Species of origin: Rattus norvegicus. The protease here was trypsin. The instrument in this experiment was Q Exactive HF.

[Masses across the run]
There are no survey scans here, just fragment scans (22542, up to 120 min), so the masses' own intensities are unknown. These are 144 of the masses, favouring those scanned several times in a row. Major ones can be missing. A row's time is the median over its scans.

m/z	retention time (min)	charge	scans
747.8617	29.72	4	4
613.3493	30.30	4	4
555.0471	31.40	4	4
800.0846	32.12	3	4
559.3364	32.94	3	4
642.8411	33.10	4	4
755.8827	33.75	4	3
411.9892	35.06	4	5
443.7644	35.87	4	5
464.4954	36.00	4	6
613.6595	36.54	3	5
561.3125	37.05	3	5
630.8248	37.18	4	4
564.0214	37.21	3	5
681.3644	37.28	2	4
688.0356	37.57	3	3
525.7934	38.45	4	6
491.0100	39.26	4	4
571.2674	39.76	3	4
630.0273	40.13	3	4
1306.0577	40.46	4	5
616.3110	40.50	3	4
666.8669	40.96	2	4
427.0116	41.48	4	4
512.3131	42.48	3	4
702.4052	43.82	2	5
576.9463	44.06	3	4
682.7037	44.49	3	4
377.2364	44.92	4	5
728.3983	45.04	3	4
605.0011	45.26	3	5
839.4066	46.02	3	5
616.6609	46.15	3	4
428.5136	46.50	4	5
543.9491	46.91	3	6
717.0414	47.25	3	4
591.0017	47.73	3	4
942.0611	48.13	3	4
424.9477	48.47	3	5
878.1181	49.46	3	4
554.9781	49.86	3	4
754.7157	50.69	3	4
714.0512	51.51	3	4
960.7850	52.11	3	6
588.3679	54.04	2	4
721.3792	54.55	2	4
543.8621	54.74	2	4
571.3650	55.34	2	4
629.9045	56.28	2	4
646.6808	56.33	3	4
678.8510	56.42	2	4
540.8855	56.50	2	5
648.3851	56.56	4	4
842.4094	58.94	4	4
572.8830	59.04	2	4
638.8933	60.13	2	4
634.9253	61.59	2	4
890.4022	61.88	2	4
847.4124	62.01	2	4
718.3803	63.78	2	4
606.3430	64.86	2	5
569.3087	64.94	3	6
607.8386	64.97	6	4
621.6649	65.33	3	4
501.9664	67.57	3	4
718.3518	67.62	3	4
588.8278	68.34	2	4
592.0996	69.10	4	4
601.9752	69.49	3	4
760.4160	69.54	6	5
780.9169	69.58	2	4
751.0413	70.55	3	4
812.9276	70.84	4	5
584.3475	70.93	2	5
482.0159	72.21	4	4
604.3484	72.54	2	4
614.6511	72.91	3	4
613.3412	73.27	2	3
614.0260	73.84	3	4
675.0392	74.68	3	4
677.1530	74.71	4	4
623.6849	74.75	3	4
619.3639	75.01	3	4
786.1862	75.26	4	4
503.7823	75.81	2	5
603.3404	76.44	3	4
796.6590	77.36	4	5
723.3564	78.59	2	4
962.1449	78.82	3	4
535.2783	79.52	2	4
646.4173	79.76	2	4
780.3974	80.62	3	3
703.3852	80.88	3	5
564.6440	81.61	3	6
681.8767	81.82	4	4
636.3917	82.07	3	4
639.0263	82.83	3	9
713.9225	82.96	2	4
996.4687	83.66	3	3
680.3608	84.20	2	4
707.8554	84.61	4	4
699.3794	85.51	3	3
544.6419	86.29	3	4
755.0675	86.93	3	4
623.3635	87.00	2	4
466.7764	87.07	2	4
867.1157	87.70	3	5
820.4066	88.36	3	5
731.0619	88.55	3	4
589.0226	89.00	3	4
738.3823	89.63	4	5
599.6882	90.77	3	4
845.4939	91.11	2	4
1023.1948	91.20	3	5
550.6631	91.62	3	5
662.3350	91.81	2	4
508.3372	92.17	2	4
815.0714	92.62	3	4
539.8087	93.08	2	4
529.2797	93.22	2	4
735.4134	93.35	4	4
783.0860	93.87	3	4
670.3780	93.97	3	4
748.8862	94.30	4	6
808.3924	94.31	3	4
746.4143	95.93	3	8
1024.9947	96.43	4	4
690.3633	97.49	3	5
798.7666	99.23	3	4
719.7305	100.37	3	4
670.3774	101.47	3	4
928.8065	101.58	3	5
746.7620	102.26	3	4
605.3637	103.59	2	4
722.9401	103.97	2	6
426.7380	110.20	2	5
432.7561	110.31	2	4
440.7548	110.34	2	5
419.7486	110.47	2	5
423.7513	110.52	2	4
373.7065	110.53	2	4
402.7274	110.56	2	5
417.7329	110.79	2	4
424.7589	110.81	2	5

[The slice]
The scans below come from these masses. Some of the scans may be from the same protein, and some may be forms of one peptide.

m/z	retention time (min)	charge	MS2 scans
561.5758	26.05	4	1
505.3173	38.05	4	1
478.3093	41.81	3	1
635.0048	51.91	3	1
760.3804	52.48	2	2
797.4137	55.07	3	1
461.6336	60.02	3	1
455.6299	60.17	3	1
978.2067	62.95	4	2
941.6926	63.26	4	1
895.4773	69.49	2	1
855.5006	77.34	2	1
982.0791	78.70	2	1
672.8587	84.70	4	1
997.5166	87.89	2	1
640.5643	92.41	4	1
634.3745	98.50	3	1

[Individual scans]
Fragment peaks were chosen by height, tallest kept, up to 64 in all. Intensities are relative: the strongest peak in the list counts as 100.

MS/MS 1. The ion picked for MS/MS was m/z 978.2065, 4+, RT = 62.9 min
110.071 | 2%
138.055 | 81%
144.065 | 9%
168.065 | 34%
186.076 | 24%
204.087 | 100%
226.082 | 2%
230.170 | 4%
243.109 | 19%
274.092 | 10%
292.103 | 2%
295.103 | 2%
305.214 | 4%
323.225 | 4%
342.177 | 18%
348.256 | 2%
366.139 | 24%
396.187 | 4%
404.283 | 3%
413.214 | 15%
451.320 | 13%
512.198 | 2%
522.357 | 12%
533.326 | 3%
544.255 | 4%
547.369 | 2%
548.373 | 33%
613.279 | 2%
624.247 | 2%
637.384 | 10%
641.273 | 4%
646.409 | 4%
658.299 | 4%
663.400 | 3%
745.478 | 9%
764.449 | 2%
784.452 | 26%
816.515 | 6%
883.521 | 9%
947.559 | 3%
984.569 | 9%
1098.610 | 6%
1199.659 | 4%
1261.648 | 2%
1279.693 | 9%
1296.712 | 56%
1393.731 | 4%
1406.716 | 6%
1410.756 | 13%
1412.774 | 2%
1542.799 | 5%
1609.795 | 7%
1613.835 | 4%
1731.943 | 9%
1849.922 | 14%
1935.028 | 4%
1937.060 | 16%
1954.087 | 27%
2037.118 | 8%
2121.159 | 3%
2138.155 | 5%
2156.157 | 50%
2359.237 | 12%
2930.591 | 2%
Peaks accounted for:
* 451.32 = y1 +K(+304.21)
* 548.37 = y2 +P
* 663.40 = y3 +D
* 764.45 = y4 +T
* 404.28 = b1 +(+304.21)-V
* 533.33 = b2 +E
* 646.41 = b3 +L
* 745.48 = b4 +V
* 816.52 = b5 +A
* 947.56 = b6 +M
* 1406.72 = b10
* 138.06 = HexNAc fragment oxonium
* 144.07 = HexNAc fragment oxonium
* 168.07 = HexNAc-2H2O oxonium
* 186.08 = HexNAc-H2O oxonium
* 204.09 = HexNAc oxonium
* 366.14 = HexHexNAc oxonium
* 512.20 = HexHexNAcFuc oxonium
* 1261.65 = Y3++
* 1954.09 = Y0
* 305.21 = whole tag
Proposed peptides:
1. (+304.21)-VELVAMNETDPK(+304.21) plus an N-glycan near 1956 Da; its composition is open | 90%

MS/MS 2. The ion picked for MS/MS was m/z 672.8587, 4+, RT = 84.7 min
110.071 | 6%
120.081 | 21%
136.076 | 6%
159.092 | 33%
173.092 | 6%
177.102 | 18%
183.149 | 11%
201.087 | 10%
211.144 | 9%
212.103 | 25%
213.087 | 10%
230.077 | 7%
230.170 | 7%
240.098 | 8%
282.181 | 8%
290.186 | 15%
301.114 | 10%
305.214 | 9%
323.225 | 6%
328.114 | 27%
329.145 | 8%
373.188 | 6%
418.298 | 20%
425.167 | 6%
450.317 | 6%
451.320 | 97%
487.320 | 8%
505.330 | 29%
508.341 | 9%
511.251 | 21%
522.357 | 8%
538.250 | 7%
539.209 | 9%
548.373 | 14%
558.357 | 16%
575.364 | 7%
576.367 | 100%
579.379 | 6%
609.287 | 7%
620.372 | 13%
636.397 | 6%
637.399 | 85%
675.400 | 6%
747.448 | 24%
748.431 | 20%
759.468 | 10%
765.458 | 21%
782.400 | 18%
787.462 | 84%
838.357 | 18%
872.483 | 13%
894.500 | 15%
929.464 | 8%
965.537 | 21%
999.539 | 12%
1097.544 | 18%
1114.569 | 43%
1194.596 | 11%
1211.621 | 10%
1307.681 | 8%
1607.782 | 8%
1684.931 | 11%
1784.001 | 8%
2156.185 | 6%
Peaks accounted for:
* 451.32 = y1 +K(+304.21)
* 637.40 = y2 +W
* 765.46 = y3 +Q
* 894.50 = y4 +E
* 965.54 = y5 +A
* 418.30 = b1 +(+304.21)-L
* 505.33 = b2 +S
* 576.37 = b3 +A
* 787.46 = b5 +PN
* 999.54 = b7 +PD
* 1114.57 = b8 +D
* 1211.62 = b9 +P
* 620.37 = y2-NH3
* 747.45 = y3-H2O
* 748.43 = y3-NH3
* 487.32 = b2-H2O
* 558.36 = b3-H2O
* 1097.54 = b8-NH3
* 1194.60 = b9-NH3
* 1307.68 = b10-NH3
* 1607.78 = b13-NH3
* 548.37 = a3
* 759.47 = a5
* 173.09 = internal-AE-CO
* 183.15 = internal-PL-CO
* 201.09 = internal-AE
* 211.14 = internal-PL
* 212.10 = internal-PN
* 213.09 = internal-PD
* 230.08 = internal-ND
* 282.18 = internal-PLA
* 301.11 = internal-AND
* 328.11 = internal-PDD
* 329.15 = internal-NDV
* 425.17 = internal-PDDP
* 511.25 = internal-PLAND
* 538.25 = internal-PDDPL
* 539.21 = internal-PNPDD
* 609.29 = internal-PDDPLA
* 159.09 = imm. W
* 305.21 = whole tag
Proposed peptides:
1. (+304.21)-LSAPNPDDPLANDVAEQWK(+304.21) | 99%

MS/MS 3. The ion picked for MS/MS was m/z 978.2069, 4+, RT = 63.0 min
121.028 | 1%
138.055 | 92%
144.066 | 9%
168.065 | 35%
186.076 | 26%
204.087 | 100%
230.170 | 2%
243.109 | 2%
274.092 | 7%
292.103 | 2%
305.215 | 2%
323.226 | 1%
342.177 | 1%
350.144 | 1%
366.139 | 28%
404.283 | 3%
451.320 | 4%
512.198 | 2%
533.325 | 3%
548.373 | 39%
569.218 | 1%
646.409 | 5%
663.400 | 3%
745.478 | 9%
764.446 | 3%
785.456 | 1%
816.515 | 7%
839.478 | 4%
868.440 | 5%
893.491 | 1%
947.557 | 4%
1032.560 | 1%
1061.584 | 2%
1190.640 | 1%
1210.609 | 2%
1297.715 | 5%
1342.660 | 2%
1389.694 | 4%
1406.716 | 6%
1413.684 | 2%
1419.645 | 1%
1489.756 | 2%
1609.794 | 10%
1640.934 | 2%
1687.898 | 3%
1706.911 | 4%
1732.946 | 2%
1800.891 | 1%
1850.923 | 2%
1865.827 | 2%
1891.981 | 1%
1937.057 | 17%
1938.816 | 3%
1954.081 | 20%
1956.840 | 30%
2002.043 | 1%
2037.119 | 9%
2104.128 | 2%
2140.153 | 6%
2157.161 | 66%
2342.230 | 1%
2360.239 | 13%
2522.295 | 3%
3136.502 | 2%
Peaks accounted for:
* 451.32 = y1 +K(+304.21)
* 548.37 = y2 +P
* 663.40 = y3 +D
* 764.45 = y4 +T
* 893.49 = y5 +E
* 404.28 = b1 +(+304.21)-V
* 533.33 = b2 +E
* 646.41 = b3 +L
* 745.48 = b4 +V
* 816.52 = b5 +A
* 947.56 = b6 +M
* 1190.64 = b8 +NE
* 1406.72 = b10 +TD
* 1389.69 = b10-NH3
* 138.06 = HexNAc fragment oxonium
* 144.07 = HexNAc fragment oxonium
* 168.07 = HexNAc-2H2O oxonium
* 186.08 = HexNAc-H2O oxonium
* 204.09 = HexNAc oxonium
* 366.14 = HexHexNAc oxonium
* 512.20 = HexHexNAcFuc oxonium
* 1954.08 = Y0
* 2157.16 = Y1
* 2360.24 = Y2
* 2522.30 = Y3
* 305.22 = whole tag
Proposed peptides:
1. (+304.21)-VELVAMNETDPK(+304.21) carrying about 1956 Da of N-glycan of unsettled composition | 90%

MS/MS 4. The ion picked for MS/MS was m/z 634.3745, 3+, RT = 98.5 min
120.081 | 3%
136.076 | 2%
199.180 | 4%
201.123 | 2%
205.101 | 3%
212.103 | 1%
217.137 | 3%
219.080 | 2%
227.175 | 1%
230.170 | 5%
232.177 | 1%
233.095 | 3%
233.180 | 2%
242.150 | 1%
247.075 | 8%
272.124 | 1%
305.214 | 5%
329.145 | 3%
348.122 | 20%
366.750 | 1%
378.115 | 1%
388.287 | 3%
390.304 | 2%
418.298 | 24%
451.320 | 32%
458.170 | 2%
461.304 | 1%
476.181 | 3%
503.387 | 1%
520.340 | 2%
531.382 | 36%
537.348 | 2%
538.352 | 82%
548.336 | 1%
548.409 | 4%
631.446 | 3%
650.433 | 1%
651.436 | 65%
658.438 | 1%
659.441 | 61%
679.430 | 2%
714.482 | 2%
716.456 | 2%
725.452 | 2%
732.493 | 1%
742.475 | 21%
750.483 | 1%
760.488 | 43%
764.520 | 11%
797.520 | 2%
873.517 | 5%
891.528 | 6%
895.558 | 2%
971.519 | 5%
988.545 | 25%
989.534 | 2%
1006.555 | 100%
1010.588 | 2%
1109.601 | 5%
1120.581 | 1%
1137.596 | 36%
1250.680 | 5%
Peaks accounted for:
* 451.32 = y1 +K(+304.21)
* 538.35 = y2 +S
* 651.44 = y3 +I
* 764.52 = y4 +I
* 895.56 = y5 +M
* 1010.59 = y6 +D
* 418.30 = b1 +(+304.21)-L
* 531.38 = b2 +L
* 659.44 = b3 +Q
* 760.49 = b4 +T
* 891.53 = b5 +M
* 1006.56 = b6 +D
* 1137.60 = b7 +M
* 1250.68 = b8 +I
* 520.34 = y2-H2O
* 742.48 = b4-H2O
* 873.52 = b5-H2O
* 988.55 = b6-H2O
* 989.53 = b6-NH3
* 390.30 = a1
* 503.39 = a2
* 631.45 = a3
* 732.49 = a4
* 1109.60 = a7
* 199.18 = internal-II-CO
* 201.12 = internal-IS
* 205.10 = internal-TM-CO
* 219.08 = internal-MD-CO
* 227.18 = internal-II
* 233.10 = internal-TM
* 242.15 = internal-LQ
* 247.08 = internal-MD
* 348.12 = internal-TMD
* 378.12 = internal-MDM
* 476.18 = internal-QTMD
* 305.21 = whole tag
Proposed peptides:
1. (+304.21)-LLQTMDMIISK(+304.21) | 99%

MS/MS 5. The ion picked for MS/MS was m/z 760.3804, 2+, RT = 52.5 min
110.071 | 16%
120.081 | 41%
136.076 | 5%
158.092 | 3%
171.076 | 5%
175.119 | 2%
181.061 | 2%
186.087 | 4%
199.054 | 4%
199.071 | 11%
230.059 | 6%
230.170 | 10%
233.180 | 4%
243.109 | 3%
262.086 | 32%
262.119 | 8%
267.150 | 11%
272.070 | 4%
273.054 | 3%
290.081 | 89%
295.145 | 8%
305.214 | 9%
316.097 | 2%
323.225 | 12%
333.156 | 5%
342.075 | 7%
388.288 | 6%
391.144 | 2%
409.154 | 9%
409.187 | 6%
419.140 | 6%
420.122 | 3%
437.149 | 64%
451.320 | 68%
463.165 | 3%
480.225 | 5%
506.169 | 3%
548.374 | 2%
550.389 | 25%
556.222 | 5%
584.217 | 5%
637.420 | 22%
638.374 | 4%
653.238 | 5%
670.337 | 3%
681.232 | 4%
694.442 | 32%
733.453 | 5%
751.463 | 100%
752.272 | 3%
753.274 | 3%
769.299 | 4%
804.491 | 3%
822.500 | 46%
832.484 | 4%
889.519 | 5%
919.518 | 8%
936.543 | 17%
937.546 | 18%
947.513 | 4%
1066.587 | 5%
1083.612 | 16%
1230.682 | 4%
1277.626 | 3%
Peaks accounted for:
* 451.32 = y1 +K(+304.21)
* 550.39 = y2 +V
* 637.42 = y3 +S
* 694.44 = y4 +G
* 751.46 = y5 +G
* 822.50 = y6 +A
* 936.54 = y7 +N
* 1083.61 = y8 +F
* 1230.68 = y9 +F
* 290.08 = b2 +C(+57.02)E
* 437.15 = b3 +F
* 584.22 = b4 +F
* 769.30 = b6 +NA
* 733.45 = y5-H2O
* 804.49 = y6-H2O
* 919.52 = y7-NH3
* 1066.59 = y8-NH3
* 272.07 = b2-H2O
* 419.14 = b3-H2O
* 681.23 = b5-NH3
* 752.27 = b6-NH3
* 262.09 = a2
* 409.15 = a3
* 556.22 = a4
* 158.09 = internal-NA-CO
* 186.09 = internal-NA
* 243.11 = internal-NAG
* 262.12 = internal-FN
* 267.15 = internal-FF-CO
* 295.15 = internal-FF
* 333.16 = internal-FNA
* 409.19 = internal-FFN
* 480.23 = internal-FFNA
* 120.08 = imm. F
* 305.21 = whole tag
* 937.55 = y7 isotope
Proposed peptides:
1. C(+57.02)EFFNAGGSVK(+304.21) | 99%

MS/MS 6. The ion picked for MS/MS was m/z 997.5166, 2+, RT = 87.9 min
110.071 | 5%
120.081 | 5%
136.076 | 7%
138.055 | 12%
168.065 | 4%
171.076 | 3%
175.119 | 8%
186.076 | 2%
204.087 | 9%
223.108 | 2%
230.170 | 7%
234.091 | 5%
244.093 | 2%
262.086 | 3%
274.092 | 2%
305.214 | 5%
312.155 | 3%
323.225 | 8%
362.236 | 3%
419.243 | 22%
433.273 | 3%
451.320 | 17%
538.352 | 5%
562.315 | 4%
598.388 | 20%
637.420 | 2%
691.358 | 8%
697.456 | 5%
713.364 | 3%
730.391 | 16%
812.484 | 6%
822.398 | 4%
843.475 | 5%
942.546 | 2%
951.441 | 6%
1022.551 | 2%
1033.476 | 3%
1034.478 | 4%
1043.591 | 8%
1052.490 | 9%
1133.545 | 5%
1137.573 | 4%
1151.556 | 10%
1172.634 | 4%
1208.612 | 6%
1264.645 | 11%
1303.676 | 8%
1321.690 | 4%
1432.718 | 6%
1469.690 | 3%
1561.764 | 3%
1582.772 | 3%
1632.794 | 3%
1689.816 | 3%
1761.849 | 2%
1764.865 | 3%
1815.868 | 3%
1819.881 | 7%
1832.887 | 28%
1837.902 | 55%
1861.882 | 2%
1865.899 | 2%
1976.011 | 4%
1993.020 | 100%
Peaks accounted for:
* 175.12 = y1 +R
* 419.24 = y3 +IM
* 730.39 = y6 +PVD
* 843.48 = y7 +I
* 942.55 = y8 +V
* 1043.59 = y9 +T
* 1172.63 = y10 +E
* 1303.68 = y11 +M
* 1432.72 = y12 +E
* 1561.76 = y13 +E
* 1632.79 = y14 +A
* 362.24 = b1 +(+304.21)-G
* 433.27 = b2 +A
* 562.32 = b3 +E
* 691.36 = b4 +E
* 822.40 = b5 +M
* 951.44 = b6 +E
* 1052.49 = b7 +T
* 1151.56 = b8 +V
* 1264.65 = b9 +I
* 713.36 = y6-NH3
* 1034.48 = b7-H2O
* 1133.55 = b8-H2O
* 312.16 = internal-PVD
* 305.21 = whole tag
Proposed peptides:
1. (+304.21)-GAEEMETVIPVDIMR | 99%

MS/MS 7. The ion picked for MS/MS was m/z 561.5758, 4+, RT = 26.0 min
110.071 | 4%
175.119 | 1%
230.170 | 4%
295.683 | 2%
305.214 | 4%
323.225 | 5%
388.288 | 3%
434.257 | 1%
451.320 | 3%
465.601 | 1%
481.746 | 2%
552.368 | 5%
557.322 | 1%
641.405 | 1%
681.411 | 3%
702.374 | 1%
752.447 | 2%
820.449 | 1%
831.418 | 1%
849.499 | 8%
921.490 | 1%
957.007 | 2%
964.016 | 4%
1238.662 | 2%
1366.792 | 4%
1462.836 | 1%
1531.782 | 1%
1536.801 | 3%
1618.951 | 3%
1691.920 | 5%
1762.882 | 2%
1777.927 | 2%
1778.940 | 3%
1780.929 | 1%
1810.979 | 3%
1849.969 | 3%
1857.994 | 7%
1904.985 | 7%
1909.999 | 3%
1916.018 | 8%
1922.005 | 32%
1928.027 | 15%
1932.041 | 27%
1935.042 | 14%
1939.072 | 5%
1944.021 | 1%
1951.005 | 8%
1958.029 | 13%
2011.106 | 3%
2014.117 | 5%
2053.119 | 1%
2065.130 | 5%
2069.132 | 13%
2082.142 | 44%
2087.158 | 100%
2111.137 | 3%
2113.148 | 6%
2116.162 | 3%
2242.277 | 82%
Peaks accounted for:
* 451.32 = y1 +K(+304.21)
* 552.37 = y2 +T
* 681.41 = y3 +E
* 752.45 = y4 +A
* 849.50 = y5 +P
* 641.41 = y6++ +K(+304.21)
* 434.26 = b1 +(+304.21)-E
* 295.68 = b2++ +R
* 481.75 = b5++ +EEN
* 465.60 = b6+++ +K(+304.21)
* 1691.92 = b9 +PAE
* 702.37 = b3-NH3
* 831.42 = b4-NH3
* 557.32 = p-NH3++++
* 305.21 = whole tag
Proposed peptides:
1. (+304.21)-EREENK(+304.21)PAETK(+304.21) | 90%

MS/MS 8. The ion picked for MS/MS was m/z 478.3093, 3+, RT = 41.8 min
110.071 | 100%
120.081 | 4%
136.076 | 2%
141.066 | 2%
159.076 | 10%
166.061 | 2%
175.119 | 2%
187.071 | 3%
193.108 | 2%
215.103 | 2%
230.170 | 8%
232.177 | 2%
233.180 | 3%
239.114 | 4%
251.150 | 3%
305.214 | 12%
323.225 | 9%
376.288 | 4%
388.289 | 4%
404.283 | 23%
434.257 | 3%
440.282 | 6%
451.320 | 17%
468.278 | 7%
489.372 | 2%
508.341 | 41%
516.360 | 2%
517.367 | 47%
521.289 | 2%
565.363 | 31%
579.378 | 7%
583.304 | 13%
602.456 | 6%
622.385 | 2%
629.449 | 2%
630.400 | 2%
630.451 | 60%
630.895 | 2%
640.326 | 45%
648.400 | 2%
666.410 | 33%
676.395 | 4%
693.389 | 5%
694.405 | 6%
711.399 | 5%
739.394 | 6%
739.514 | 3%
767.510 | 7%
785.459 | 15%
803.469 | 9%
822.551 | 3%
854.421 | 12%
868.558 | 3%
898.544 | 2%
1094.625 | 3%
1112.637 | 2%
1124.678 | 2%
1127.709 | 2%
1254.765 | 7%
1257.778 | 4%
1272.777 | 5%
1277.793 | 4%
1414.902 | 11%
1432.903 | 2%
Peaks accounted for:
* 451.32 = y1 +K(+304.21)
* 579.38 = y2 +Q
* 666.41 = y3 +S
* 803.47 = y4 +H
* 404.28 = b1 +(+304.21)-V
* 517.37 = b2 +L
* 630.45 = b3 +I
* 767.51 = b4 +H
* 648.40 = y3-H2O
* 785.46 = y4-H2O
* 898.54 = y5-H2O
* 376.29 = a1
* 489.37 = a2
* 602.46 = a3
* 739.51 = a4
* 251.15 = internal-IH
* 110.07 = imm. H
* 305.21 = whole tag
Proposed peptides:
1. (+304.21)-VLIHSQK(+304.21) | 99%

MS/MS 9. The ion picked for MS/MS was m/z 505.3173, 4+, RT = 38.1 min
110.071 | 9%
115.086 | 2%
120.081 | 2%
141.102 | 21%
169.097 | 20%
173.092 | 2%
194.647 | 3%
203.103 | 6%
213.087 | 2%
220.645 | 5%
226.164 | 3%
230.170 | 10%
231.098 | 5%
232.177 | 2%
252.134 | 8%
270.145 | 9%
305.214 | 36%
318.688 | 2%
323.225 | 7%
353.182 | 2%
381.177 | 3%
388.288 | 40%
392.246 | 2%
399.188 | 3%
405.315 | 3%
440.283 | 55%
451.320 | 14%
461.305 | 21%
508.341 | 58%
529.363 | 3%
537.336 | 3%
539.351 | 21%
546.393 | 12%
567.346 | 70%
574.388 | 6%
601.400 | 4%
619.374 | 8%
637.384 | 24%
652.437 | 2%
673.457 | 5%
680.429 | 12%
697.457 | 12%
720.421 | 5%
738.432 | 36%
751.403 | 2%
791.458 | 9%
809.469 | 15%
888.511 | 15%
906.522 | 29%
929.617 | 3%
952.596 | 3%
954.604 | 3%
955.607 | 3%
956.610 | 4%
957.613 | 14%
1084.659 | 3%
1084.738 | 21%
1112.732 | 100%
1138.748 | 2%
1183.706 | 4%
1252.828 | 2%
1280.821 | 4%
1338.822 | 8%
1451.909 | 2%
Peaks accounted for:
* 451.32 = y1 +K(+304.21)
* 226.16 = y1++
* 508.34 = y2 +G
* 637.38 = y3 +E
* 738.43 = y4 +T
* 809.47 = y5 +A
* 906.52 = y6 +P
* 1338.82 = y7 +K(+304.21)
* 1451.91 = y8 +L
* 567.35 = b2 +(+304.21)-YV
* 680.43 = b3 +L
* 1112.73 = b4 +K(+304.21)
* 1280.82 = b6 +PA
* 619.37 = y3-H2O
* 720.42 = y4-H2O
* 791.46 = y5-H2O
* 888.51 = y6-H2O
* 440.28 = a1
* 539.35 = a2
* 652.44 = a3
* 1084.74 = a4
* 1252.83 = a6
* 141.10 = internal-PA-CO
* 169.10 = internal-PA
* 173.09 = internal-AT
* 203.10 = internal-TE-CO
* 213.09 = internal-TE-H2O
* 231.10 = internal-TE
* 252.13 = internal-PAT-H2O
* 270.15 = internal-PAT
* 399.19 = internal-PATE
* 546.39 = internal-LK(+304.21)
* 601.40 = internal-K(+304.21)PA
* 305.21 = whole tag
Proposed peptides:
1. (+304.21)-YVLK(+304.21)PATEGK(+304.21) | 99%

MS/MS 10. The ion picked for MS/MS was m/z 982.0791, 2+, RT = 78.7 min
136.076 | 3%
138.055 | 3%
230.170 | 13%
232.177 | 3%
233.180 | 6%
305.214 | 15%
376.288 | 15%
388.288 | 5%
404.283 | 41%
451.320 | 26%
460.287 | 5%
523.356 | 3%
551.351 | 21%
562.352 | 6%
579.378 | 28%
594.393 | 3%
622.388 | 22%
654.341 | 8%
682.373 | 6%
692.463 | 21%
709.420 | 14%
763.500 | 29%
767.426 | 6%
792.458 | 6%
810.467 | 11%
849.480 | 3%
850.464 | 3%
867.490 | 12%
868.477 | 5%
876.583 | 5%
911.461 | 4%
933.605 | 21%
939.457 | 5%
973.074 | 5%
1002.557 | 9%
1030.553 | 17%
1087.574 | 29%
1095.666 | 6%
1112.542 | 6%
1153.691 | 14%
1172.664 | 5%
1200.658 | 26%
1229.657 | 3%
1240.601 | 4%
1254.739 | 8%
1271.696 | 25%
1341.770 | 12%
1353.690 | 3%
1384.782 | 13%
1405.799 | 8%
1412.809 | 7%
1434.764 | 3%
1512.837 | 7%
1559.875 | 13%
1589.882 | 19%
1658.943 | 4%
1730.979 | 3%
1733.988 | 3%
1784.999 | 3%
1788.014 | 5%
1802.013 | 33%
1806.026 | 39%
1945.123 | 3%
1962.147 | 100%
Peaks accounted for:
* 451.32 = y1 +K(+304.21)
* 579.38 = y2 +Q
* 692.46 = y3 +I
* 763.50 = y4 +A
* 876.58 = y5 +I
* 933.61 = y6 +G
* 1153.69 = y8 +GY
* 1254.74 = y9 +T
* 1341.77 = y10 +S
* 1412.81 = y11 +A
* 1559.88 = y12 +F
* 404.28 = b1 +(+304.21)-V
* 551.35 = b2 +F
* 622.39 = b3 +A
* 709.42 = b4 +S
* 810.47 = b5 +T
* 867.49 = b6 +G
* 1030.55 = b7 +Y
* 1087.57 = b8 +G
* 1200.66 = b9 +I
* 1271.70 = b10 +A
* 1384.78 = b11 +I
* 1512.84 = b12 +Q
* 562.35 = y2-NH3
* 792.46 = b5-H2O
* 849.48 = b6-H2O
* 376.29 = a1
* 523.36 = a2
* 594.39 = a3
* 1002.56 = a7
* 1172.66 = a9
* 973.07 = p-H2O++
* 136.08 = imm. Y
* 305.21 = whole tag
Proposed peptides:
1. (+304.21)-VFASTGYGIAIQK(+304.21) | 99%

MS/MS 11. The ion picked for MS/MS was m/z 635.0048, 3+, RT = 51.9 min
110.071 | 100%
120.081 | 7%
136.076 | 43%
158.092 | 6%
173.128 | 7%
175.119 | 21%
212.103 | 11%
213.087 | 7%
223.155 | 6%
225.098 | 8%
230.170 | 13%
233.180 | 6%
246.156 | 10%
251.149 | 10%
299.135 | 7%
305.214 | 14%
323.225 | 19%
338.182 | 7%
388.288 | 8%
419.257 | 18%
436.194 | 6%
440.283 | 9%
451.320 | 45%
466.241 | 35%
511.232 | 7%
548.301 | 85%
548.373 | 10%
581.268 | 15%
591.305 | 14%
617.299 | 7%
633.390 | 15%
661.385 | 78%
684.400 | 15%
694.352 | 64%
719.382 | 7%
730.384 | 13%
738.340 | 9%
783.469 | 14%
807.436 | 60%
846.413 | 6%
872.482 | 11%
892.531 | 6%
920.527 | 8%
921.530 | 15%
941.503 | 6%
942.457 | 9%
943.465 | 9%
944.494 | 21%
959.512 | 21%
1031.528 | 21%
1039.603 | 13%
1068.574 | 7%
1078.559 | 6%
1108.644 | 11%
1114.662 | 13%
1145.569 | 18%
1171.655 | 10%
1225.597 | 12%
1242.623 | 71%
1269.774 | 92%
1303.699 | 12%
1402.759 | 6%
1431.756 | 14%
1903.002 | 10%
Peaks accounted for:
* 175.12 = y1 +R
* 338.18 = y2 +Y
* 466.24 = y3 +Q
* 581.27 = y4 +D
* 694.35 = y5 +L
* 807.44 = y6 +I
* 944.49 = y7 +H
* 1031.53 = y8 +S
* 1145.57 = y9 +N
* 1242.62 = y10 +P
* 419.26 = b1 +(+304.21)-N
* 548.30 = b2 +E
* 661.39 = b3 +I
* 872.48 = b5 +PN
* 959.51 = b6 +S
* 719.38 = b10++
* 158.09 = y1-NH3
* 1225.60 = y10-NH3
* 941.50 = b6-H2O
* 1078.56 = b7-H2O
* 633.39 = a3
* 1903.00 = p
* 212.10 = internal-PN
* 223.16 = internal-HI-CO
* 225.10 = internal-SH
* 251.15 = internal-HI
* 299.14 = internal-PNS
* 436.19 = internal-PNSH
* 110.07 = imm. H
* 136.08 = imm. Y
* 305.21 = whole tag
Proposed peptides:
1. (+304.21)-NEIPNSHILDQYR | 99%

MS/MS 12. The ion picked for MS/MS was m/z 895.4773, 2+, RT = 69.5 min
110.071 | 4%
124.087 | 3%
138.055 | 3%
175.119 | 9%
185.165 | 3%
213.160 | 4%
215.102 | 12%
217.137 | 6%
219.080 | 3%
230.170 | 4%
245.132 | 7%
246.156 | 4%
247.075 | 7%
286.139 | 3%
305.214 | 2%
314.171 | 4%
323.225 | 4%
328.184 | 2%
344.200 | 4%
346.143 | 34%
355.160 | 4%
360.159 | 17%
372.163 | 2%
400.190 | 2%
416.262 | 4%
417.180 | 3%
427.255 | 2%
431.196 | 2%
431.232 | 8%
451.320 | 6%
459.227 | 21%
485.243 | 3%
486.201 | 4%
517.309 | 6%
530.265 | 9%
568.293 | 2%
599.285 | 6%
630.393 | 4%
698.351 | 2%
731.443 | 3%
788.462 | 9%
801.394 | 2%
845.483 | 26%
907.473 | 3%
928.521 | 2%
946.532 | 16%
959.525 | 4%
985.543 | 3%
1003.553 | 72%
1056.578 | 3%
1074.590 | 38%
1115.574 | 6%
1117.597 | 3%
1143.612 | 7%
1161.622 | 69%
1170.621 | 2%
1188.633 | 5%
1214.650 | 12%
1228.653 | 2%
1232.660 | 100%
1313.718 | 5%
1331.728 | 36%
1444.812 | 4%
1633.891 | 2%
Peaks accounted for:
* 175.12 = y1 +R
* 246.16 = y2 +A
* 416.26 = y4 +GI
* 517.31 = y5 +T
* 630.39 = y6 +I
* 731.44 = y7 +T
* 788.46 = y8 +G
* 845.48 = y9 +G
* 946.53 = y10 +T
* 1003.55 = y11 +G
* 1074.59 = y12 +A
* 1161.62 = y13 +S
* 1232.66 = y14 +A
* 1331.73 = y15 +V
* 1444.81 = y16 +L
* 215.10 = b2 +VD
* 346.14 = b3 +M
* 459.23 = b4 +L
* 928.52 = y10-H2O
* 985.54 = y11-H2O
* 1056.58 = y12-H2O
* 1143.61 = y13-H2O
* 1214.65 = y14-H2O
* 1313.72 = y15-H2O
* 698.35 = b7-H2O
* 431.23 = a4
* 185.17 = internal-LV-CO
* 213.16 = internal-LV
* 217.14 = internal-ML-CO
* 219.08 = internal-DM-CO
* 245.13 = internal-ML
* 247.08 = internal-DM
* 344.20 = internal-MLV
* 360.16 = internal-DML
Proposed peptides:
1. VDMLVASAGTGGTITGIAR | 99%

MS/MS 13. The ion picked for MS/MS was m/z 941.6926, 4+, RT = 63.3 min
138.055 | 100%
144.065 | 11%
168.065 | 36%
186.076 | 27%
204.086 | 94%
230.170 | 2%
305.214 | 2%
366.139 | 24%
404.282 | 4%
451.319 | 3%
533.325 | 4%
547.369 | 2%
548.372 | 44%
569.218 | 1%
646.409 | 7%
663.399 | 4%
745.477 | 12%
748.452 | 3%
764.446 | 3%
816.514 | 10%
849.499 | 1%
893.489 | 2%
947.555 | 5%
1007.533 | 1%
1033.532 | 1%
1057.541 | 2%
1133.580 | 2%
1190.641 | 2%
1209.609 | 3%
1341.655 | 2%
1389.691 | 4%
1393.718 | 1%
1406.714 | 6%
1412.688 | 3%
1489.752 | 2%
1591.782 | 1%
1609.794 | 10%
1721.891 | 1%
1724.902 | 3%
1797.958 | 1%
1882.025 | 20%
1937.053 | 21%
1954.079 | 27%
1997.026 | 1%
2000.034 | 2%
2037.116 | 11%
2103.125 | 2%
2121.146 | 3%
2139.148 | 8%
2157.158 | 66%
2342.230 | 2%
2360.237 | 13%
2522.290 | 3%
Peaks accounted for:
* 451.32 = y1 +K(+304.21)
* 548.37 = y2 +P
* 663.40 = y3 +D
* 764.45 = y4 +T
* 893.49 = y5 +E
* 1007.53 = y6 +N
* 1209.61 = y8 +AM
* 404.28 = b1 +(+304.21)-V
* 533.33 = b2 +E
* 646.41 = b3 +L
* 745.48 = b4 +V
* 816.51 = b5 +A
* 947.56 = b6 +M
* 1190.64 = b8 +NE
* 1406.71 = b10 +TD
* 1389.69 = b10-NH3
* 138.06 = HexNAc fragment oxonium
* 144.07 = HexNAc fragment oxonium
* 168.07 = HexNAc-2H2O oxonium
* 186.08 = HexNAc-H2O oxonium
* 204.09 = HexNAc oxonium
* 366.14 = HexHexNAc oxonium
* 1954.08 = Y0
* 2157.16 = Y1
* 2360.24 = Y2
* 2522.29 = Y3
* 305.21 = whole tag
Proposed peptides:
1. (+304.21)-VELVAMNETDPK(+304.21) plus an N-glycan near 1810 Da; its composition is open | 90%

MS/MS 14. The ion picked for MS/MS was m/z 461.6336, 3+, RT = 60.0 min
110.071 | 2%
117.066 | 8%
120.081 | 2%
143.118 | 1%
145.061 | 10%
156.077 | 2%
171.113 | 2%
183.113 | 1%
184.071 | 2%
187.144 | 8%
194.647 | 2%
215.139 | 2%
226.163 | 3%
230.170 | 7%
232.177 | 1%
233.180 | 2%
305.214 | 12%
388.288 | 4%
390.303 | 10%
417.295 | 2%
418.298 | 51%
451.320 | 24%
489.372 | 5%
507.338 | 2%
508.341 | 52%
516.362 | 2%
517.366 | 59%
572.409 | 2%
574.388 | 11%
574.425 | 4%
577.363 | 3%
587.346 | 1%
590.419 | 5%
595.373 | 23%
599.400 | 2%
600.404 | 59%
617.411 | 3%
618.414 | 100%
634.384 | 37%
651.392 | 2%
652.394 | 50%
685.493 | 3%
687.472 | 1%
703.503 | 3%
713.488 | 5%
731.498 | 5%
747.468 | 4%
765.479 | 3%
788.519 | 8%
Peaks accounted for:
* 451.32 = y1 +K(+304.21)
* 226.16 = y1++
* 508.34 = y2 +G
* 595.37 = y3 +S
* 652.39 = y4 +G
* 765.48 = y5 +I
* 418.30 = b1 +(+304.21)-L
* 517.37 = b2 +V
* 618.41 = b3 +T
* 731.50 = b4 +I
* 788.52 = b5 +G
* 577.36 = y3-H2O
* 634.38 = y4-H2O
* 747.47 = y5-H2O
* 600.40 = b3-H2O
* 713.49 = b4-H2O
* 390.30 = a1
* 489.37 = a2
* 590.42 = a3
* 703.50 = a4
* 117.07 = internal-GS-CO
* 143.12 = internal-IG-CO
* 145.06 = internal-GS
* 171.11 = internal-IG
* 187.14 = internal-TI-CO
* 215.14 = internal-TI
* 305.21 = whole tag
Proposed peptides:
1. (+304.21)-LVTIGSGK(+304.21) | 99%

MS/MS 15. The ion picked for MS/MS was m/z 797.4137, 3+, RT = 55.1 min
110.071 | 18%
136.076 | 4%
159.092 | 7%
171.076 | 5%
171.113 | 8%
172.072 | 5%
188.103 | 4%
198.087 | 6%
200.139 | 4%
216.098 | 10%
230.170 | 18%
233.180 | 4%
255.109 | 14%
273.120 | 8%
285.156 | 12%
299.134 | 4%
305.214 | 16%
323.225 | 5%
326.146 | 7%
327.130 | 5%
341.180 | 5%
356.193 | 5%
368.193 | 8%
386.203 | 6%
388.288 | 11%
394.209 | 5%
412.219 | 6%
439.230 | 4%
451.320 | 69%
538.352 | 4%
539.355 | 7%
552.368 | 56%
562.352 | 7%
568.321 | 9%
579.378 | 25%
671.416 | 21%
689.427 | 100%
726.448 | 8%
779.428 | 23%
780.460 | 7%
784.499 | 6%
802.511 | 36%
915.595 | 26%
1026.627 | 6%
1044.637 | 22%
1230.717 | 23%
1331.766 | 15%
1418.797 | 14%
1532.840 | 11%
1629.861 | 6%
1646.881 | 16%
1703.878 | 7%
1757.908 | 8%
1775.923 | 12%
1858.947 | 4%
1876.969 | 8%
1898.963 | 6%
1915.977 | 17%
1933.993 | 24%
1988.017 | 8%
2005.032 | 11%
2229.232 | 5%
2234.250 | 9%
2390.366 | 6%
Peaks accounted for:
* 451.32 = y1 +K(+304.21)
* 552.37 = y2 +T
* 689.43 = y3 +H
* 802.51 = y4 +I
* 915.60 = y5 +L
* 1044.64 = y6 +E
* 1230.72 = y7 +W
* 1331.77 = y8 +T
* 1418.80 = y9 +S
* 1532.84 = y10 +N
* 1646.88 = y11 +N
* 1775.92 = y12 +E
* 1876.97 = y13 +T
* 1933.99 = y14 +G
* 2005.03 = y15 +A
* 171.11 = b2 +LG
* 285.16 = b3 +N
* 386.20 = b4 +T
* 671.42 = y3-H2O
* 784.50 = y4-H2O
* 1026.63 = y6-H2O
* 1629.86 = y11-NH3
* 1757.91 = y12-H2O
* 1858.95 = y13-H2O
* 1915.98 = y14-H2O
* 1988.02 = y15-NH3
* 368.19 = b4-H2O
* 439.23 = b5-H2O
* 172.07 = internal-GN
* 188.10 = internal-NT-CO
* 198.09 = internal-NT-H2O
* 216.10 = internal-NT
* 255.11 = internal-GNT-H2O
* 273.12 = internal-GNT
* 110.07 = imm. H
* 159.09 = imm. W
* 305.21 = whole tag
Proposed peptides:
1. LGNTAGTENNSTWELIHTK(+304.21) | 99%

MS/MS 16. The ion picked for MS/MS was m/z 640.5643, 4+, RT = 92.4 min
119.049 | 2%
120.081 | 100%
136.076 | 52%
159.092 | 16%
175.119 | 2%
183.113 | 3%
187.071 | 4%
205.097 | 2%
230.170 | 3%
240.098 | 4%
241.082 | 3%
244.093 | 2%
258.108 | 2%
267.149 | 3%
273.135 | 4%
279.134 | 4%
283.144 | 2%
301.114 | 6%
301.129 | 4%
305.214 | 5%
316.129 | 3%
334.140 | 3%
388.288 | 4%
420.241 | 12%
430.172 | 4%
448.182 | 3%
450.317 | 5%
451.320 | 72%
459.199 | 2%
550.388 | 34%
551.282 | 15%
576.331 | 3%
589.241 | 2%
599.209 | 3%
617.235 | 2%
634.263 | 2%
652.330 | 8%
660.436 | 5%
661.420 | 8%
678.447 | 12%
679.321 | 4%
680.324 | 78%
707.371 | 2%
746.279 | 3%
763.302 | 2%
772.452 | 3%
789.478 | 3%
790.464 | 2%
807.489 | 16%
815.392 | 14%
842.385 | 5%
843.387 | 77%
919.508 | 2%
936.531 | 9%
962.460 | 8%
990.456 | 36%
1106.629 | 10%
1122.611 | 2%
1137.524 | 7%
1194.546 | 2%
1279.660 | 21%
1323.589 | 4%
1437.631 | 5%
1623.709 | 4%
Peaks accounted for:
* 451.32 = y1 +K(+304.21)
* 550.39 = y2 +V
* 678.45 = y3 +Q
* 807.49 = y4 +E
* 936.53 = y5 +E
* 1122.61 = y6 +W
* 420.24 = b1 +(+304.21)-D
* 551.28 = b2 +M
* 680.32 = b3 +E
* 843.39 = b4 +Y
* 990.46 = b5 +F
* 1137.52 = b6 +F
* 1194.55 = b7 +G
* 1323.59 = b8 +E
* 1437.63 = b9 +N
* 1623.71 = b10 +W
* 660.44 = y3-H2O
* 661.42 = y3-NH3
* 789.48 = y4-H2O
* 790.46 = y4-NH3
* 919.51 = y5-NH3
* 652.33 = a3
* 815.39 = a4
* 962.46 = a5
* 187.07 = internal-GE
* 205.10 = internal-FG
* 240.10 = internal-EQ-H2O
* 244.09 = internal-EN
* 258.11 = internal-EQ
* 273.14 = internal-NW-CO
* 301.11 = internal-GEN
* 301.13 = internal-NW
* 316.13 = internal-WE
* 334.14 = internal-FGE
* 430.17 = internal-ENW
* 448.18 = internal-FGEN
* 120.08 = imm. F
* 136.08 = imm. Y
* 159.09 = imm. W
* 305.21 = whole tag
Proposed peptides:
1. (+304.21)-DMEYFFGENWEEQVK(+304.21) | 99%

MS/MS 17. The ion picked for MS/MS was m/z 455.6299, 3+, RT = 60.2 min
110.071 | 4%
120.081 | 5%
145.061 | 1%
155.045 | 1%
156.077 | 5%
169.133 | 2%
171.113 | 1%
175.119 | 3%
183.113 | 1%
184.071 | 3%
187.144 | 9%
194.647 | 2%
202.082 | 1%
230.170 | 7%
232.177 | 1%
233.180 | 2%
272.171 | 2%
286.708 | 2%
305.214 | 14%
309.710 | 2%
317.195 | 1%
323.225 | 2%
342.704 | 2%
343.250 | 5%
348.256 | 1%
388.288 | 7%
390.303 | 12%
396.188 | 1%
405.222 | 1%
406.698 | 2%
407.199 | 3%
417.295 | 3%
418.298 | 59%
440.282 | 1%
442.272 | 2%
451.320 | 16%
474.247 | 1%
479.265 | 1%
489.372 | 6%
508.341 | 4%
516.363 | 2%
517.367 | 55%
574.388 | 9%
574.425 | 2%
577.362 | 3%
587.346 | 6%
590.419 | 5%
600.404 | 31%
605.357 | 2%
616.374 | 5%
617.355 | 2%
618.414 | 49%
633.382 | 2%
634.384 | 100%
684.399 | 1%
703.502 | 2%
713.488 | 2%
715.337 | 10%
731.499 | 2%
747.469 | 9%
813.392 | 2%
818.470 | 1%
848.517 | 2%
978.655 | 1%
Relative to scan 14, the neutral mass is about 18.01 Da lighter. Shared peaks include that scan's b1, b2, b3, b4, y1 and y2. Moved by the same mass: that scan's y3 to 577.36, y4 to 634.38, y5 to 747.47.
Peaks accounted for:
* 451.32 = y1 +K(+304.21)
* 508.34 = y2 +G
* 577.36 = y3 +S(-18.01)
* 634.38 = y4 +G
* 747.47 = y5 +I
* 848.52 = y6 +T
* 418.30 = b1 +(+304.21)-L
* 517.37 = b2 +V
* 618.41 = b3 +T
* 731.50 = b4 +I
* 616.37 = y4-H2O
* 617.36 = y4-NH3
* 600.40 = b3-H2O
* 713.49 = b4-H2O
* 390.30 = a1
* 489.37 = a2
* 590.42 = a3
* 703.50 = a4
* 171.11 = internal-IG
* 184.07 = internal-GS(-18.01)G
* 305.21 = whole tag
Proposed peptides:
1. (+304.21)-LVTIGS(-18.01)GK(+304.21) | 90%

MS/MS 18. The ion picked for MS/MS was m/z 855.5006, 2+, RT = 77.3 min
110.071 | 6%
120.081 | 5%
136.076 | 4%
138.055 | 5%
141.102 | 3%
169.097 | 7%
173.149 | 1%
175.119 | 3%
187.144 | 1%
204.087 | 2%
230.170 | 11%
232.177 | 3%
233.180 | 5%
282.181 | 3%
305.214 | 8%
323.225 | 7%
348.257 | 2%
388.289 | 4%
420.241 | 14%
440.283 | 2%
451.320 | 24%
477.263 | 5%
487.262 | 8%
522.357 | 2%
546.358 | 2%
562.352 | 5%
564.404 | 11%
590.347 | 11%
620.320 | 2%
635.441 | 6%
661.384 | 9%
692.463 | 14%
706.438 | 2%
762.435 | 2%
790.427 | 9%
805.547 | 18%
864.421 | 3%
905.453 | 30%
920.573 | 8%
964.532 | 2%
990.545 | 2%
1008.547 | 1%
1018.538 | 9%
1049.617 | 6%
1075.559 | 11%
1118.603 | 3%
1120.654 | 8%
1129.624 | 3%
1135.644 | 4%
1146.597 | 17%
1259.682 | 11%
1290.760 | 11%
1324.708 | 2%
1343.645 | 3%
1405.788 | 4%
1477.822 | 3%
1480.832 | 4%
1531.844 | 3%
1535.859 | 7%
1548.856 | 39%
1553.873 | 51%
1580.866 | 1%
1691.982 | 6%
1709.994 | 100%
Peaks accounted for:
* 451.32 = y1 +K(+304.21)
* 564.40 = y2 +L
* 635.44 = y3 +A
* 692.46 = y4 +G
* 805.55 = y5 +L
* 920.57 = y6 +D
* 1049.62 = y7 +E
* 1120.65 = y8 +A
* 1290.76 = y10 +GL
* 420.24 = b1 +(+304.21)-D
* 477.26 = b2 +G
* 590.35 = b3 +L
* 661.38 = b4 +A
* 790.43 = b5 +E
* 905.45 = b6 +D
* 1018.54 = b7 +L
* 1075.56 = b8 +G
* 1146.60 = b9 +A
* 1259.68 = b10 +L
* 562.35 = a3
* 762.44 = a5
* 990.55 = a7
* 1118.60 = a9
* 1709.99 = p
* 305.21 = whole tag
Proposed peptides:
1. (+304.21)-DGLAEDLGALK(+304.21) | 99%

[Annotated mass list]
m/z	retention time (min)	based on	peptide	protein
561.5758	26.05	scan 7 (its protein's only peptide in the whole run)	(+304.21)-EREENK(+304.21)PAETK(+304.21)	Lima1 (rests on one peptide)
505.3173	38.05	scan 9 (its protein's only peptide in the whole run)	(+304.21)-YVLK(+304.21)PATEGK(+304.21)	Atad3a (rests on one peptide)
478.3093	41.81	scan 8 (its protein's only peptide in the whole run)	(+304.21)-VLIHSQK(+304.21)	Uncharacterized protein (A0A8I6GMQ7) (rests on one peptide)
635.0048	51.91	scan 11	(+304.21)-NEIPNSHILDQYR	Cbs
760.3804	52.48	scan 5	C(+57.02)EFFNAGGSVK(+304.21)	Cbs
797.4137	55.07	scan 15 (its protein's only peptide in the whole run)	LGNTAGTENNSTWELIHTK(+304.21)	Tiam2 (rests on one peptide)
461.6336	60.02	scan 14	(+304.21)-LVTIGSGK(+304.21)	Grin2b (or a close relative)
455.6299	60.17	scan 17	(+304.21)-LVTIGS(-18.01)GK(+304.21)	Grin2b (or a close relative)
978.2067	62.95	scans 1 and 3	(+304.21)-VELVAMNETDPK(+304.21) plus an N-glycan near 1956 Da; its composition is open	Grin2b
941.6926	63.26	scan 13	(+304.21)-VELVAMNETDPK(+304.21) plus an N-glycan near 1810 Da; its composition is open	Grin2b
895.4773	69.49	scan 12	VDMLVASAGTGGTITGIAR	Cbs
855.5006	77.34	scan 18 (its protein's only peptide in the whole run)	(+304.21)-DGLAEDLGALK(+304.21)	Prph (rests on one peptide)
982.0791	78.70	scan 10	(+304.21)-VFASTGYGIAIQK(+304.21)	Grin2b
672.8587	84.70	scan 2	(+304.21)-LSAPNPDDPLANDVAEQWK(+304.21)	Ube2n
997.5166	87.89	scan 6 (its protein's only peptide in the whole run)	(+304.21)-GAEEMETVIPVDIMR	Park7 (rests on one peptide)
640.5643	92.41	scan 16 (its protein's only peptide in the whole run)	(+304.21)-DMEYFFGENWEEQVK(+304.21)	Hmox2 (rests on one peptide)
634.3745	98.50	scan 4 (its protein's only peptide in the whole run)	(+304.21)-LLQTMDMIISK(+304.21)	Gpr89b (rests on one peptide)

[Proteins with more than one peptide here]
- Scans 1, 3, 10, 13, 14 and 17: 3 peptides of Glutamate receptor ionotropic, NMDA 2B (Grin2b, Q00960). These scans cover residues 68-79 and 748-768 of its 1482 residues. 1 of the peptides could also come from a close relative.
- Scans 5, 11 and 12: 3 peptides of Cystathionine beta-synthase (Cbs, P32232). These scans cover residues 106-116, 209-221 and 245-263 of its 561 residues.